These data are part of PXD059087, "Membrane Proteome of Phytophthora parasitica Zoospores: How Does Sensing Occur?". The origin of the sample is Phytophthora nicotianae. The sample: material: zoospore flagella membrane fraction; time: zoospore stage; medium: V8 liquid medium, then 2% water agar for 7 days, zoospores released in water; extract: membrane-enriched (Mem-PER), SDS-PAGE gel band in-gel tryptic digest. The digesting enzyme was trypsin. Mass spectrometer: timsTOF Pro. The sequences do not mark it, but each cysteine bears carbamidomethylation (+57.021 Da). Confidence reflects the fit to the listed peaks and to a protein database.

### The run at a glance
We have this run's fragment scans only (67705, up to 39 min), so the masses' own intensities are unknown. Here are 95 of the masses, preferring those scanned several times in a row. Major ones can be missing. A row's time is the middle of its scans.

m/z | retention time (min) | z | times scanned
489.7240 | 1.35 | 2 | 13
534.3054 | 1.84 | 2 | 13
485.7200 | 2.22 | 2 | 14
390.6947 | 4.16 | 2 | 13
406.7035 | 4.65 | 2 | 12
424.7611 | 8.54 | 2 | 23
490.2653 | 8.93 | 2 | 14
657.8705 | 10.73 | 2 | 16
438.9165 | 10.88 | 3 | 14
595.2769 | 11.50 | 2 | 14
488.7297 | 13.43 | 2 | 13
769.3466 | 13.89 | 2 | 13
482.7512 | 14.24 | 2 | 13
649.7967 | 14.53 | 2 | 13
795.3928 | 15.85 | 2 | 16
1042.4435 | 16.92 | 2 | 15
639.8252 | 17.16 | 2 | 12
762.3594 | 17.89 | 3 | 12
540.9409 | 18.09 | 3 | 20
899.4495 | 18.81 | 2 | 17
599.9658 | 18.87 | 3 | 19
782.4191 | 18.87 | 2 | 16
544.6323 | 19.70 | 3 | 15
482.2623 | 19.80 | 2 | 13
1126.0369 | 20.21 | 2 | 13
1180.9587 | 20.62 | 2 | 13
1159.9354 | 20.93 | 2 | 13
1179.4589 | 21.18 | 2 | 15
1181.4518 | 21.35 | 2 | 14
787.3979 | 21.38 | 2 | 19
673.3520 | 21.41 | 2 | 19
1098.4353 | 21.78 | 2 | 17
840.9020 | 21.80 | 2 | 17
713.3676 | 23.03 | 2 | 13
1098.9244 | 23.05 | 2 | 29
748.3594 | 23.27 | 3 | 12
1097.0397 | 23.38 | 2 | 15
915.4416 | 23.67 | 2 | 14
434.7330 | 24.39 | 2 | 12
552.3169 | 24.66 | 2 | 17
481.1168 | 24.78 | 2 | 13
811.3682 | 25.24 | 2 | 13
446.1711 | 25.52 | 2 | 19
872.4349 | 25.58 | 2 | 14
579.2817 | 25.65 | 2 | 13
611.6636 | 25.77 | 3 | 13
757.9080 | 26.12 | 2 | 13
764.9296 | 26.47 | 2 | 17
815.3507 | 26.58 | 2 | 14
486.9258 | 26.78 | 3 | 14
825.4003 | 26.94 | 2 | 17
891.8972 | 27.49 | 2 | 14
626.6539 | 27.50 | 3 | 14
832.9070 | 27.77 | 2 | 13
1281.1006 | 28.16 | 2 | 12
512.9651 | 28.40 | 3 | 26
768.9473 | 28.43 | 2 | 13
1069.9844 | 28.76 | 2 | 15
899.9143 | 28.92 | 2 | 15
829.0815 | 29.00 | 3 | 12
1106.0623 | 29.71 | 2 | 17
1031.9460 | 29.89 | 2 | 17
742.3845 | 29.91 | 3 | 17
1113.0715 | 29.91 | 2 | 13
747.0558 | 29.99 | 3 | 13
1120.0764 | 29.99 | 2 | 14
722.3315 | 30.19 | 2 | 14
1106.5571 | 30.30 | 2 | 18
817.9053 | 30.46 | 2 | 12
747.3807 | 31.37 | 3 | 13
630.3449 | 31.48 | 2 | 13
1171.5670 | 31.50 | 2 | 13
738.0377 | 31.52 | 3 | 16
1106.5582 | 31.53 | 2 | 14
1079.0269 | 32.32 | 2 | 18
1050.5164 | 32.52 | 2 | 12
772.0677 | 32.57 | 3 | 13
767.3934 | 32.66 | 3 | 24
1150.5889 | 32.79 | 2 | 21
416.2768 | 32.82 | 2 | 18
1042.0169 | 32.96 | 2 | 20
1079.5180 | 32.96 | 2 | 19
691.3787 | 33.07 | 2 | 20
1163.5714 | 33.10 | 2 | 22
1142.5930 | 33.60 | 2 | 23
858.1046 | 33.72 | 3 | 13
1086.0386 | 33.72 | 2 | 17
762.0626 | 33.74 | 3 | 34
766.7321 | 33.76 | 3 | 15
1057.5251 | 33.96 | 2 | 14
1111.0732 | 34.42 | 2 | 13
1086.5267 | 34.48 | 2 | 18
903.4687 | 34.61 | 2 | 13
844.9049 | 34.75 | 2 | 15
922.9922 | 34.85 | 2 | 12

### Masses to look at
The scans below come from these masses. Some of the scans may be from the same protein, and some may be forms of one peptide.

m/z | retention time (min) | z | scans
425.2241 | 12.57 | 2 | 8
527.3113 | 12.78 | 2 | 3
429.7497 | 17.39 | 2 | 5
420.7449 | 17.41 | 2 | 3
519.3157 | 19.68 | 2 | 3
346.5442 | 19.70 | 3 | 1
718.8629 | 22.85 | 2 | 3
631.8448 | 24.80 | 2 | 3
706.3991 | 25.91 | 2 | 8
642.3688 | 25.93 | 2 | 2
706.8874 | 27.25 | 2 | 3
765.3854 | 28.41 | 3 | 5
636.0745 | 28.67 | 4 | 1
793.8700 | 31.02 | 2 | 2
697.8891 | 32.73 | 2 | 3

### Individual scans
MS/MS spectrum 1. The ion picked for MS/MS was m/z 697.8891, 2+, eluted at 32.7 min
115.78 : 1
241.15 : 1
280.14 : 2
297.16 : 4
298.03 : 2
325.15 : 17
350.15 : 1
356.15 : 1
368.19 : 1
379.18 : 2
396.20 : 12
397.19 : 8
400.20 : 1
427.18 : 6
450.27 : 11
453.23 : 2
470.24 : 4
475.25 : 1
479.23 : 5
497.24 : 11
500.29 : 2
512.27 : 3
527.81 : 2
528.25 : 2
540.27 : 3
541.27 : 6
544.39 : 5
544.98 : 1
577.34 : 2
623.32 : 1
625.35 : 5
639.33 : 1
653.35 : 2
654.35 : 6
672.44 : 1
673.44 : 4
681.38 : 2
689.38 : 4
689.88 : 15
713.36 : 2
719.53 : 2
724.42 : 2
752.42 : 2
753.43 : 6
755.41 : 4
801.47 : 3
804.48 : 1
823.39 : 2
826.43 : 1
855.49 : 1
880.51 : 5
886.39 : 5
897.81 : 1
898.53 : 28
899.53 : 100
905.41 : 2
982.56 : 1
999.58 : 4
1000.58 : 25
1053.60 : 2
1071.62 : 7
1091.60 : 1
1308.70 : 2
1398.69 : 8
Candidates: {"[-17.0265]-QNVATPEEAILVK": "90%"}
Marked peaks: 297.16 a_3+ | 325.15 b_3+ | 356.15 PEE internal | 368.19 a_4+ | 396.20 b_4+ | 427.18 PEEA internal | 479.23 b_5-H2O+ | 497.24 b_5+ | 500.29 y_9++ | 540.27 PEEAI internal | 653.35 PEEAIL internal | 672.44 y_6+ | 689.38 precursor-NH3++ | 801.47 y_7+ | 880.51 y_8-H2O+ | 898.53 y_8+ | 905.41 b_9-H2O+ | 982.56 y_9-NH3+ | 999.58 y_9+ | 1053.60 y_10-NH3+

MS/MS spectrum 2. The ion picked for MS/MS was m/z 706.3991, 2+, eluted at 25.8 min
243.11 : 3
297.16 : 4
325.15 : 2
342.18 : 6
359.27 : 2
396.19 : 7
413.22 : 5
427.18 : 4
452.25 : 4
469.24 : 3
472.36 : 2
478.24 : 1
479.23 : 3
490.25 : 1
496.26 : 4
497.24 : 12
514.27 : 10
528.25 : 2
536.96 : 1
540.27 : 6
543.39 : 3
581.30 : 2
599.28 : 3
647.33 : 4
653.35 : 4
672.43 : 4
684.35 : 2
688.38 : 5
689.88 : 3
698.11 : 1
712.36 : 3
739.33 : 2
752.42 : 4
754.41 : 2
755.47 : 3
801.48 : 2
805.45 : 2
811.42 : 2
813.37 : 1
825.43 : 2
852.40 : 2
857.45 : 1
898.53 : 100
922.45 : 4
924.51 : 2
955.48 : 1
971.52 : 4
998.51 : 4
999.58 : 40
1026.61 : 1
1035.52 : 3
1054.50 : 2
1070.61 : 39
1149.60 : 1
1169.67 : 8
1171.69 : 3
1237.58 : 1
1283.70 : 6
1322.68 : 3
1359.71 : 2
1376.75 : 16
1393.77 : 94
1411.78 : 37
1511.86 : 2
Compared with scan 1, the neutral mass is about 17.02 Da heavier. Recurring here: that scan's y_6+, y_7+, y_8+ and y_9+. Shifted by that mass: that scan's b_3+ to 342.18, b_4+ to 413.22.
Candidates: {"QNVATPEEAILVK": "99%"}
Marked peaks: 243.11 b_2+ | 325.15 b_3-NH3+ | 342.18 b_3+ | 359.27 y_3+ | 396.19 b_4-NH3+ | 413.22 b_4+ | 427.18 PEEA internal | 472.36 y_4+ | 497.24 b_5-NH3+ | 514.27 b_5+ | 540.27 PEEAI internal | 543.39 y_5+ | 653.35 PEEAIL internal | 672.43 y_6+ | 801.48 y_7+ | 898.53 y_8+ | 999.58 y_9+ | 1035.52 b_10-H2O+ | 1070.61 y_10+ | 1169.67 y_11+ | 1411.78 precursor+

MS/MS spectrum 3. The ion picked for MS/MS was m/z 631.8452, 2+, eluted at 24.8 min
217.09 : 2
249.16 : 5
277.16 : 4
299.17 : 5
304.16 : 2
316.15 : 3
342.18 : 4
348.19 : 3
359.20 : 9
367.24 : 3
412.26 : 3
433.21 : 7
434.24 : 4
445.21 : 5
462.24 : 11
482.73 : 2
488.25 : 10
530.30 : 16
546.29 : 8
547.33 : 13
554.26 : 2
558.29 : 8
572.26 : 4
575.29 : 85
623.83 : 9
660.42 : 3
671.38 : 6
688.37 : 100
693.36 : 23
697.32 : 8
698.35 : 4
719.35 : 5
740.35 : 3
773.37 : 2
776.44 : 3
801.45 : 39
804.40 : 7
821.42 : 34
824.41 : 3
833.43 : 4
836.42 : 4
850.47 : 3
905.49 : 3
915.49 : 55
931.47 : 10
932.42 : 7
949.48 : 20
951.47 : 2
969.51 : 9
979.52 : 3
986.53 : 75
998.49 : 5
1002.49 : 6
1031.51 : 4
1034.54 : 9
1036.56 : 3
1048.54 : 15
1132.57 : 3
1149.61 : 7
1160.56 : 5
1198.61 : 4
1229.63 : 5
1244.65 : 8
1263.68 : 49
Candidates: unassigned
Part of the spectrum fits: SEVQQFLEER (2+, m/z 632.82): 304.16 y_2+ | 316.15 b_3+ | 433.21 y_3+ | 546.29 y_4+ | 693.36 y_5+ | 949.48 y_7+ | 1048.54 y_8+

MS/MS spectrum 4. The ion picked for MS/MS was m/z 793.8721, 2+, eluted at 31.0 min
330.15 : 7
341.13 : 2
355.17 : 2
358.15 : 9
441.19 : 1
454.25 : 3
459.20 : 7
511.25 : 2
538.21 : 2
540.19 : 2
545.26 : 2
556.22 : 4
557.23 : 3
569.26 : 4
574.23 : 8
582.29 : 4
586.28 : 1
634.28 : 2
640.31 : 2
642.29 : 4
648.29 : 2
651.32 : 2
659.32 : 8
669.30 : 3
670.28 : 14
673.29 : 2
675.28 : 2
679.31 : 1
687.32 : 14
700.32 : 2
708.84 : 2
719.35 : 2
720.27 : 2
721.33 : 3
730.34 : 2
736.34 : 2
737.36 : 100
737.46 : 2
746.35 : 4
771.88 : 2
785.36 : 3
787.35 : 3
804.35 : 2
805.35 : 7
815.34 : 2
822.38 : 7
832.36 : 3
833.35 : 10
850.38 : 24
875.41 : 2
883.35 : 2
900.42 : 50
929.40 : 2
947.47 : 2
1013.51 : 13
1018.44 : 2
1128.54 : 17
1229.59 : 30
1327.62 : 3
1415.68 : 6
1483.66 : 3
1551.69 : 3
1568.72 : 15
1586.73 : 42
Candidates: {"NGWTDLYPADVQAH": "99%"}
Marked peaks: 341.13 b_3-NH3+ | 355.17 y_3+ | 358.15 b_3+ | 441.19 b_4-H2O+ | 454.25 y_4+ | 459.20 b_4+ | 556.22 b_5-H2O+ | 574.23 b_5+ | 582.29 PADVQA internal | 640.31 y_6+ | 659.32 a_6+ | 669.30 b_6-H2O+ | 670.28 b_6-NH3+ | 687.32 b_6+ | 719.35 y_7-H2O+ | 737.36 y_7+ | 822.38 a_7+ | 832.36 b_7-H2O+ | 833.35 b_7-NH3+ | 850.38 b_7+ | 900.42 y_8+ | 1013.51 y_9+ | 1128.54 y_10+ | 1229.59 y_11+ | 1415.68 y_12+ | 1586.73 precursor+

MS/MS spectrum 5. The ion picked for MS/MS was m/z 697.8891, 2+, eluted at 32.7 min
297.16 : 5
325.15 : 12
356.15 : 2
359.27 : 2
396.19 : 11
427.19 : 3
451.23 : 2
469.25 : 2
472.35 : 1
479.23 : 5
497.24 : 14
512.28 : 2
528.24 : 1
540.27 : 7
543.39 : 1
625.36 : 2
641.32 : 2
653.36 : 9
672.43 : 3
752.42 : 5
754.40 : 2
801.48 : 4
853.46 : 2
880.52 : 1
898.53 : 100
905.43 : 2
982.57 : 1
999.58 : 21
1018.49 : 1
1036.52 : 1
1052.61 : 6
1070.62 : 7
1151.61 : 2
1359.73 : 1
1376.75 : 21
The same precursor as scan 1 and at about the same time. Shared peaks include that scan's b_3+, b_4+, b_5+, y_6+, y_7+, y_8+ and y_9+.
Candidates: {"[-17.0265]-QNVATPEEAILVK": "90%"}
Marked peaks: 297.16 a_3+ | 325.15 b_3+ | 356.15 PEE internal | 359.27 y_3+ | 396.19 b_4+ | 427.19 PEEA internal | 469.25 a_5+ | 472.35 y_4+ | 479.23 b_5-H2O+ | 497.24 b_5+ | 540.27 PEEAI internal | 543.39 y_5+ | 653.36 PEEAIL internal | 672.43 y_6+ | 801.48 y_7+ | 880.52 y_8-H2O+ | 898.53 y_8+ | 999.58 y_9+ | 1018.49 b_10-H2O+ | 1052.61 y_10-H2O+ | 1070.62 y_10+

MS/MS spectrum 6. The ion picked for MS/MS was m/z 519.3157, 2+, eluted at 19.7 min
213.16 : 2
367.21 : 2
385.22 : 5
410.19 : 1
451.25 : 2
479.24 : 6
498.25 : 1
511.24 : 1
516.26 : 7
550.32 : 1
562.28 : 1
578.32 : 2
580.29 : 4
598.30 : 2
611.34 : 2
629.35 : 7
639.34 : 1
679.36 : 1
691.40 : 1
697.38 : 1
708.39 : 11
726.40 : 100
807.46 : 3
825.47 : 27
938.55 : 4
Candidates: {"VLVPLMHTK": "80%", "VLVPIMHTK": "20%"}
Marked peaks (first sequence): 213.16 b_2+ | 367.21 y_3-H2O+ | 385.22 y_3+ | 479.24 PLMH internal | 498.25 y_4-H2O+ | 516.26 y_4+ | 580.29 PLMHT internal | 611.34 y_5-H2O+ | 629.35 y_5+ | 708.39 y_6-H2O+ | 726.40 y_6+ | 807.46 y_7-H2O+ | 825.47 y_7+ | 938.55 y_8+

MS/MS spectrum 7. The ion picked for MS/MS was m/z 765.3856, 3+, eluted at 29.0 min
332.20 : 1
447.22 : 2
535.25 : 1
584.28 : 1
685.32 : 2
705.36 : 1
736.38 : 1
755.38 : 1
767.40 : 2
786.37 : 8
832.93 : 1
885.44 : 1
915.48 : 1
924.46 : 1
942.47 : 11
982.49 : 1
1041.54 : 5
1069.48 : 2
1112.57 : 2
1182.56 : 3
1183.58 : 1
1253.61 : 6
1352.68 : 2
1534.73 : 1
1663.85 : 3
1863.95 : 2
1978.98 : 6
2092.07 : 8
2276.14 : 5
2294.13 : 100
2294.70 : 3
Candidates: unknown

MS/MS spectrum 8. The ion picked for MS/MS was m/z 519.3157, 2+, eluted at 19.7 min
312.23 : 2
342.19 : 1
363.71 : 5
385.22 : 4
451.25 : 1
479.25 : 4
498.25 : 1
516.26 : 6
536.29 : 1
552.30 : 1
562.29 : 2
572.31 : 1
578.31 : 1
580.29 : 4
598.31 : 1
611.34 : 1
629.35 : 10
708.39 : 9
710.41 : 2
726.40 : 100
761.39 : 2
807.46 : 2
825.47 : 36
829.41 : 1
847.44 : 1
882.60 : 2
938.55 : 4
Candidates: {"VLVPLMHTK": "80%", "VLVPIMHTK": "20%"}
Marked peaks (first sequence): 312.23 b_3+ | 363.71 y_6++ | 385.22 y_3+ | 479.25 PLMH internal | 498.25 y_4-H2O+ | 516.26 y_4+ | 580.29 PLMHT internal | 611.34 y_5-H2O+ | 629.35 y_5+ | 708.39 y_6-H2O+ | 726.40 y_6+ | 807.46 y_7-H2O+ | 825.47 y_7+ | 938.55 y_8+

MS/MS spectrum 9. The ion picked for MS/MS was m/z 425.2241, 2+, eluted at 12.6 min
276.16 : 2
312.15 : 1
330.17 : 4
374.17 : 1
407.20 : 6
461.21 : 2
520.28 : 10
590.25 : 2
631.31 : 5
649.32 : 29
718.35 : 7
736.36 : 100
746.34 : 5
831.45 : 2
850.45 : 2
Candidates: {"LSELMEK": "99%"}
Marked peaks: 276.16 y_2+ | 312.15 b_3-H2O+ | 330.17 b_3+ | 374.17 ELM internal | 407.20 y_3+ | 461.21 SELM internal | 520.28 y_4+ | 631.31 y_5-H2O+ | 649.32 y_5+ | 718.35 y_6-H2O+ | 736.36 y_6+

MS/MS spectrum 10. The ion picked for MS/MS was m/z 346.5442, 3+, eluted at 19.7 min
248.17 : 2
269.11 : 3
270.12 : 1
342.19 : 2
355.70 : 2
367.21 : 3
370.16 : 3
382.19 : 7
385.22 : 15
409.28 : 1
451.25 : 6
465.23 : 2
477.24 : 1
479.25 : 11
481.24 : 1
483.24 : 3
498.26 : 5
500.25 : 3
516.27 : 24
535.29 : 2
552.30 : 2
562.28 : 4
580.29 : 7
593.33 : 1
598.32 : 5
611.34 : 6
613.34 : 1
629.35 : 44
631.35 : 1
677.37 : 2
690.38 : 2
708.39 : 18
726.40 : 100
Candidates: {"VLVPLMHTK": "80%", "VLVPIMHTK": "20%"}
Marked peaks (first sequence): 269.11 MH internal | 342.19 PLM internal | 367.21 y_3-H2O+ | 370.16 MHT internal | 382.19 LMH internal | 385.22 y_3+ | 409.28 b_4+ | 479.25 PLMH internal | 483.24 LMHT internal | 498.26 y_4-H2O+ | 516.27 y_4+ | 580.29 PLMHT internal | 611.34 y_5-H2O+ | 629.35 y_5+ | 708.39 y_6-H2O+ | 726.40 y_6+

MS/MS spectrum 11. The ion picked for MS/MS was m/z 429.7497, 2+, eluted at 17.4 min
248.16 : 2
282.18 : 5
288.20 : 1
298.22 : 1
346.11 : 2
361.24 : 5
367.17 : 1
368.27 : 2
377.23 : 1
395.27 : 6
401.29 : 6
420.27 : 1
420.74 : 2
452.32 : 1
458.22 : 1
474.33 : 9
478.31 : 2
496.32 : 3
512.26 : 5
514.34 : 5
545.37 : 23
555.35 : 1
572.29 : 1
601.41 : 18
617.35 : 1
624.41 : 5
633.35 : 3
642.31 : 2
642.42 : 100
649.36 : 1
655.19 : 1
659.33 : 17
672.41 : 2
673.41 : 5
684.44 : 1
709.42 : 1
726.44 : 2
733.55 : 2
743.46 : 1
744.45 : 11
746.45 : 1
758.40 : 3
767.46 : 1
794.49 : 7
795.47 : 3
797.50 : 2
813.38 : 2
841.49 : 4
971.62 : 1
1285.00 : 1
Candidates: {"DTPALLTK": "99%"}
Marked peaks: 248.16 y_2+ | 282.18 PAL internal | 361.24 y_3+ | 367.17 b_4-H2O+ | 395.27 PALL internal | 420.74 precursor-H2O++ | 474.33 y_4+ | 496.32 PALLT internal | 545.37 y_5+ | 624.41 y_6-H2O+ | 642.42 y_6+ | 726.44 y_7-NH3+ | 743.46 y_7+

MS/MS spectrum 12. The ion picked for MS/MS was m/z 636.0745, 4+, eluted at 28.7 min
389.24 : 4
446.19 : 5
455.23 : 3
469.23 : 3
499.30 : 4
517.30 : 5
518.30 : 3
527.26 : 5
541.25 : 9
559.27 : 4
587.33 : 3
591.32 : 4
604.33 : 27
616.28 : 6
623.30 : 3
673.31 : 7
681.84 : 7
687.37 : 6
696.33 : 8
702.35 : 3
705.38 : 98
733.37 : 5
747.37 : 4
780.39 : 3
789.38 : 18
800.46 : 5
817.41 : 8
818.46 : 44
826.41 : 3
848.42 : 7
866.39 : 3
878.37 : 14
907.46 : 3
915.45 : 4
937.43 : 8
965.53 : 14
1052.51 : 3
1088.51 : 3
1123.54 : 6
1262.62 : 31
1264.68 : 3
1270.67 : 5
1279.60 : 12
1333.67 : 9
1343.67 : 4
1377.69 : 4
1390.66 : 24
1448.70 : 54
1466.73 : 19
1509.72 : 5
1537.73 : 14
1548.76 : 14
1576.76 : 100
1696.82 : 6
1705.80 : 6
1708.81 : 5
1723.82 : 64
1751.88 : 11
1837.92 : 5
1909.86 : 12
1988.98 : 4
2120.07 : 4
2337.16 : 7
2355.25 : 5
Candidates: {"SVPHHDEIHAPLDQFLTSQELK": "99%"}
Marked peaks: 389.24 y_3+ | 446.19 TSQE internal | 517.30 y_4+ | 604.33 y_5+ | 673.31 b_6+ | 687.37 y_6-H2O+ | 705.38 y_6+ | 800.46 y_7-H2O+ | 818.46 y_7+ | 915.45 b_8+ | 965.53 y_8+ | 1052.51 b_9+ | 1123.54 b_10+ | 1333.67 b_12+ | 1448.70 b_13+ | 1548.76 a_14+ | 1576.76 b_14+ | 1705.80 b_15-H2O+ | 1723.82 b_15+ | 2337.16 y_20-H2O+
Probably co-isolated: AYVKEPEPIDFDYYR (3+, m/z 635.64): 591.32 b_5+ | 616.28 y_4+ | 817.41 b_7+ | 878.37 y_6+ | 1088.51 y_8+

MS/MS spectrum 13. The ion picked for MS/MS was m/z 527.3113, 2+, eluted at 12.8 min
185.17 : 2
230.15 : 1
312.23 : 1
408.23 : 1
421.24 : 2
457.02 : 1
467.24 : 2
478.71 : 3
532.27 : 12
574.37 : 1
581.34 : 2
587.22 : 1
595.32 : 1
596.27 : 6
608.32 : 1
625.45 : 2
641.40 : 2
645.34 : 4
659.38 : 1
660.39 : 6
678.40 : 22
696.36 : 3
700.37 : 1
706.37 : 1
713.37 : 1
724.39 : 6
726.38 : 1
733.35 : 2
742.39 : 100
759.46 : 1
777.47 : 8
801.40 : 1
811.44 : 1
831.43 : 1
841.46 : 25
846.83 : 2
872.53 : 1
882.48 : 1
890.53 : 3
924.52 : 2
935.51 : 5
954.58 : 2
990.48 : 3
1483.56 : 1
Candidates: {"VLVPLM[+15.9949]HTK": "70%", "VLVPIM[+15.9949]HTK": "15%"}
Marked peaks (first sequence): 185.17 a_2+ | 230.15 y_2-H2O+ | 421.24 y_7++ | 645.34 y_5+ | 678.40 y_6-CH4SO+ | 742.39 y_6+ | 777.47 y_7-CH4SO+ | 841.46 y_7+

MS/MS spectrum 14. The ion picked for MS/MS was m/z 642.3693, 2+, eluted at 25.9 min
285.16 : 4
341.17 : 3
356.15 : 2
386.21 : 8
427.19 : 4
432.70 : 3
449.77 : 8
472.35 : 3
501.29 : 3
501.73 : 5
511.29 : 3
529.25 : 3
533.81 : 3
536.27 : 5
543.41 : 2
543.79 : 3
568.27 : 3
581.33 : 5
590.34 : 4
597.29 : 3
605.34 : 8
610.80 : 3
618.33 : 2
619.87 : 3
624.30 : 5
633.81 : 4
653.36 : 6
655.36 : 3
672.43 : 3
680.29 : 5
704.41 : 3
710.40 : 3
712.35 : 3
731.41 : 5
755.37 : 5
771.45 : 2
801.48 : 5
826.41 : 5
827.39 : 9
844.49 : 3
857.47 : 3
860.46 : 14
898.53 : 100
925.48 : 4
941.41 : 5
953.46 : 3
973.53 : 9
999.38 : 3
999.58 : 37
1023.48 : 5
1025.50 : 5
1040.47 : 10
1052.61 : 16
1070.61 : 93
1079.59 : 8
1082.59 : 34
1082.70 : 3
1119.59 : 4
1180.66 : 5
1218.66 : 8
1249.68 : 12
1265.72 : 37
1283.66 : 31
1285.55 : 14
Compared with scan 2, this peptide measures about 128.06 Da lighter. Shared peaks include scan 2's y_4+, y_6+, y_7+, y_8+, y_9+ and y_10+.
Candidates: {"NVATPEEAILVK": "99%"}
Marked peaks: 356.15 PEE internal | 427.19 PEEA internal | 449.77 y_8++ | 472.35 y_4+ | 653.36 PEEAIL internal | 672.43 y_6+ | 801.48 y_7+ | 898.53 y_8+ | 999.58 y_9+ | 1052.61 y_10-H2O+ | 1070.61 y_10+

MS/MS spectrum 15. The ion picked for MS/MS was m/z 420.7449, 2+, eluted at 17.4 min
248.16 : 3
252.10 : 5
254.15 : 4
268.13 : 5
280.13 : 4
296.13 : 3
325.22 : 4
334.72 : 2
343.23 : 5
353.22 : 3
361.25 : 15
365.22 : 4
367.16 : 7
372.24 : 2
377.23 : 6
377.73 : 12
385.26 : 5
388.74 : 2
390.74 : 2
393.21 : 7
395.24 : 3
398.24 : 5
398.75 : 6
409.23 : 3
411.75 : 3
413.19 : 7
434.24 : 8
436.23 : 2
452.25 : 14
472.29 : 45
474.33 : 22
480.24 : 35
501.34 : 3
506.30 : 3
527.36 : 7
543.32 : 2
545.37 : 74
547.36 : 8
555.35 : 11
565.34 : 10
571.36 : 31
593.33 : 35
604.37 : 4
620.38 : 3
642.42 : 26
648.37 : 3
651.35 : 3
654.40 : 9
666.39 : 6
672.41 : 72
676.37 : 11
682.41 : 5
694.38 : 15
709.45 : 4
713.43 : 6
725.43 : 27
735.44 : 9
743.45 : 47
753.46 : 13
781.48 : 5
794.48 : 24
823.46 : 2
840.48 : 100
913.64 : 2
Relative to scan 11, the neutral mass is about 18.01 Da lighter. Recurring here: scan 11's y_2+, y_3+, y_4+, y_5+ and y_6+.
Candidates: {"D[-18.0106]TPALLTK": "70%", "DT[-18.0106]PALLTK": "20%"}
Marked peaks (first sequence): 248.16 y_2+ | 268.13 a_3+ | 296.13 b_3+ | 343.23 y_3-H2O+ | 361.25 y_3+ | 367.16 b_4+ | 372.24 y_7++ | 452.25 a_5+ | 474.33 y_4+ | 480.24 b_5+ | 527.36 y_5-H2O+ | 545.37 y_5+ | 565.34 a_6+ | 593.33 b_6+ | 642.42 y_6+ | 666.39 a_7+ | 676.37 b_7-H2O+ | 694.38 b_7+ | 840.48 precursor+

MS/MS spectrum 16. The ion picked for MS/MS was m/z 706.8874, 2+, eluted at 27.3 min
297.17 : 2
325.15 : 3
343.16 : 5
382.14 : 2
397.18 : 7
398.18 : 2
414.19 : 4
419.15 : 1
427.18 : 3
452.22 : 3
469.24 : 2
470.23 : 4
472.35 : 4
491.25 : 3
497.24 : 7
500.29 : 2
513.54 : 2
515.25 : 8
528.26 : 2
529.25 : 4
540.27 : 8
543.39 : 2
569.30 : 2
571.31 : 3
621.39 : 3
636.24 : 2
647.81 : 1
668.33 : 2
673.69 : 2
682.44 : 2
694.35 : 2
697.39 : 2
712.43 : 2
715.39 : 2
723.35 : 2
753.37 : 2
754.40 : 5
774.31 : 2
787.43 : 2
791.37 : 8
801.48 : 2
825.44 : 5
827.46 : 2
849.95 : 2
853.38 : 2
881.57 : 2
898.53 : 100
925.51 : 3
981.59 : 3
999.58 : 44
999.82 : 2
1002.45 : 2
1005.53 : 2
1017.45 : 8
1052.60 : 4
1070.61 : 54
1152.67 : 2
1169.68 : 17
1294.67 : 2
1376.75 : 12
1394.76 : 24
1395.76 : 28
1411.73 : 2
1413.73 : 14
Relative to scan 2, this peptide measures about 0.98 Da heavier. The peaks in common include that scan's y_4+, y_5+, y_7+, y_8+, y_9+, y_10+ and y_11+. Moved by the same mass: scan 2's b_3+ to 343.16, b_4+ to 414.19, b_5+ to 515.25.
Candidates: {"Q[+0.9840]NVATPEEAILVK": "85%", "QN[+0.9840]VATPEEAILVK": "15%"}
Marked peaks (first sequence): 325.15 b_3-H2O+ | 343.16 b_3+ | 414.19 b_4+ | 427.18 PEEA internal | 472.35 y_4+ | 497.24 b_5-H2O+ | 500.29 y_9++ | 515.25 b_5+ | 543.39 y_5+ | 801.48 y_7+ | 898.53 y_8+ | 999.58 y_9+ | 1052.60 y_10-H2O+ | 1070.61 y_10+ | 1152.67 y_11-NH3+ | 1169.68 y_11+

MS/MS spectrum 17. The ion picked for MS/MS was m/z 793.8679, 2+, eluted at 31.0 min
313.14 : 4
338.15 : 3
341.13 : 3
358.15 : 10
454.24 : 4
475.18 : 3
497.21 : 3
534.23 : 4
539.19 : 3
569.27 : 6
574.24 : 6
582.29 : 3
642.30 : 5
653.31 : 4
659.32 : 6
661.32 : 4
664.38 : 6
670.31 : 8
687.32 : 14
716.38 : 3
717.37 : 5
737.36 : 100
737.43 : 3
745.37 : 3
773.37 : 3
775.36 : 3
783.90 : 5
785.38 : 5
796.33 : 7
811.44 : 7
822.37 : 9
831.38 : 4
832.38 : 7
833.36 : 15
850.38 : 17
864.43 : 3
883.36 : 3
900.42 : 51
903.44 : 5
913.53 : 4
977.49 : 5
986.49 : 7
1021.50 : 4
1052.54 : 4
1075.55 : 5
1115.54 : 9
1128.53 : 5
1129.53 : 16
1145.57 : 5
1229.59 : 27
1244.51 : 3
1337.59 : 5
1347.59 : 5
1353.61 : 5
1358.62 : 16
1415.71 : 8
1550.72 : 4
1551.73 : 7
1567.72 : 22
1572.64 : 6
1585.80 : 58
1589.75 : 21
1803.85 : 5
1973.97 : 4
Same precursor as scan 4 and at about the same time. Recurring here: scan 4's b_3+, b_6+, b_7+, y_4+, y_7+, y_8+, y_10+ and y_11+.
Candidates: {"NGWTDLYPADVQAH": "90%"}
Marked peaks: 338.15 y_3-NH3+ | 341.13 b_3-NH3+ | 358.15 b_3+ | 454.24 y_4+ | 569.27 y_5+ | 659.32 a_6+ | 687.32 b_6+ | 737.36 y_7+ | 832.38 b_7-H2O+ | 833.36 b_7-NH3+ | 850.38 b_7+ | 900.42 y_8+ | 1128.53 y_10+ | 1229.59 y_11+

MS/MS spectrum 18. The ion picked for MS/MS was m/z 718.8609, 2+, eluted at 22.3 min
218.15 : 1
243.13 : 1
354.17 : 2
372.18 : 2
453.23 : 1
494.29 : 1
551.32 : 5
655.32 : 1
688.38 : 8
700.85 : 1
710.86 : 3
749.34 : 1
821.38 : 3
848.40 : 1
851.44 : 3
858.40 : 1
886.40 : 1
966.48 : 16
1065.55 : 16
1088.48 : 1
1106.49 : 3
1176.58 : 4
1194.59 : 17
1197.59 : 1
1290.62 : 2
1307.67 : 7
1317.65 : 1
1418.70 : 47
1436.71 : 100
Candidates: {"ELEVDYHGYIAK": "99%"}
Marked peaks: 218.15 y_2+ | 354.17 b_3-H2O+ | 372.18 b_3+ | 453.23 b_4-H2O+ | 494.29 y_4+ | 551.32 y_5+ | 688.38 y_6+ | 749.34 b_6+ | 851.44 y_7+ | 858.40 a_7+ | 886.40 b_7+ | 966.48 y_8+ | 1065.55 y_9+ | 1088.48 b_9-H2O+ | 1106.49 b_9+ | 1176.58 y_10-H2O+ | 1194.59 y_10+ | 1290.62 b_11+ | 1307.67 y_11+ | 1436.71 precursor+

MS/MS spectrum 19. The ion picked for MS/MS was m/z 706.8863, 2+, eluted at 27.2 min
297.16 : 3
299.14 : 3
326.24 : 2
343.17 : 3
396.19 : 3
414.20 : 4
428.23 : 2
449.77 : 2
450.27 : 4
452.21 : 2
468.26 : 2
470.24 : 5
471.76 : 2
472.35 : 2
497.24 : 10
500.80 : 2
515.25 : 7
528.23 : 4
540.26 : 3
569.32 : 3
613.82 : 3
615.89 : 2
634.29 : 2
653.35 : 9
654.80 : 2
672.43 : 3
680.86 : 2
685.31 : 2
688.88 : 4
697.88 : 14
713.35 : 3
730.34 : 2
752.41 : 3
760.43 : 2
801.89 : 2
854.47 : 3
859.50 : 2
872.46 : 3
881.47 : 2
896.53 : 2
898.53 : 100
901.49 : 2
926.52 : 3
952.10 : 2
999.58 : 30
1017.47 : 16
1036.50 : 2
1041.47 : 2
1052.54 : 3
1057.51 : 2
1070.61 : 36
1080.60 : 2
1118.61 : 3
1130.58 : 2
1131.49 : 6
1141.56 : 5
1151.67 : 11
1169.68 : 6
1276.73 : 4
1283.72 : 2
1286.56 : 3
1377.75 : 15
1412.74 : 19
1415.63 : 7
The same precursor as scan 16 and at about the same time. Shared peaks include scan 16's b_3+, b_4+, b_5+, y_4+, y_8+, y_9+, y_10+ and y_11+.
Candidates: {"Q[+0.9840]NVATPEEAILVK": "90%", "QN[+0.9840]VATPEEAILVK": "10%"}
Marked peaks (first sequence): 343.17 b_3+ | 396.19 b_4-H2O+ | 414.20 b_4+ | 449.77 y_8++ | 472.35 y_4+ | 497.24 b_5-H2O+ | 515.25 b_5+ | 653.35 PEEAIL internal | 672.43 y_6+ | 697.88 precursor-H2O++ | 898.53 y_8+ | 999.58 y_9+ | 1036.50 b_10-H2O+ | 1070.61 y_10+ | 1151.67 y_11-H2O+ | 1169.68 y_11+ | 1283.72 y_12+

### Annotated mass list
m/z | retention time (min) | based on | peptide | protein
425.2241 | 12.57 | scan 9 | LSELMEK | Glutathione S-transferase T1 (A0A0W8D6I5)
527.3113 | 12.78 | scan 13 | VLVPLM[+15.9949]HTK (I or L uncertain) | Glutathione S-transferase T1 (A0A0W8D6I5)
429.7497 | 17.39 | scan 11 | DTPALLTK | Glutathione S-transferase T1 (A0A0W8D6I5)
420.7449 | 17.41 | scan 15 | D[-18.0106]TPALLTK (site uncertain) | Glutathione S-transferase T1 (A0A0W8D6I5)
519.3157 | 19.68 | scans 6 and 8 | VLVPLMHTK (I or L uncertain) | Glutathione S-transferase T1 (A0A0W8D6I5)
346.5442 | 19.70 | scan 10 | VLVPLMHTK (I or L uncertain) | Glutathione S-transferase T1 (A0A0W8D6I5)
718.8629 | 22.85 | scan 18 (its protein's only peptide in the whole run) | ELEVDYHGYIAK | Carbonic anhydrase (W2NXV4) (rests on one peptide)
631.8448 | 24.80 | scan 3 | unassigned | -
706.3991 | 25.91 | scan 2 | QNVATPEEAILVK | Glutathione S-transferase T1 (A0A0W8D6I5)
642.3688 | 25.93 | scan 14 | NVATPEEAILVK | Glutathione S-transferase T1 (A0A0W8D6I5)
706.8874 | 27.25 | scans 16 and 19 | Q[+0.9840]NVATPEEAILVK (site uncertain) | Glutathione S-transferase T1 (A0A0W8D6I5)
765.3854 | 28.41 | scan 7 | unassigned | -
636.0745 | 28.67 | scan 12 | SVPHHDEIHAPLDQFLTSQELK | Glutathione S-transferase T1 (A0A0W8D6I5)
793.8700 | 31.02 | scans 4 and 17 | NGWTDLYPADVQAH | Glutathione S-transferase T1 (A0A0W8D6I5)
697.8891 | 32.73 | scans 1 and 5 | [-17.0265]-QNVATPEEAILVK | Glutathione S-transferase T1 (A0A0W8D6I5)

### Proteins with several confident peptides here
- Scans 1, 2, 4, 5, 6, 8, 9, 10, 11, 12, 13, 14, 15, 16, 17 and 19: 7 peptides of Glutathione S-transferase T1 (AM587_10017559, A0A0W8D6I5). These scans cover residues 78-91, 112-148 and 198-219 of its 465 residues.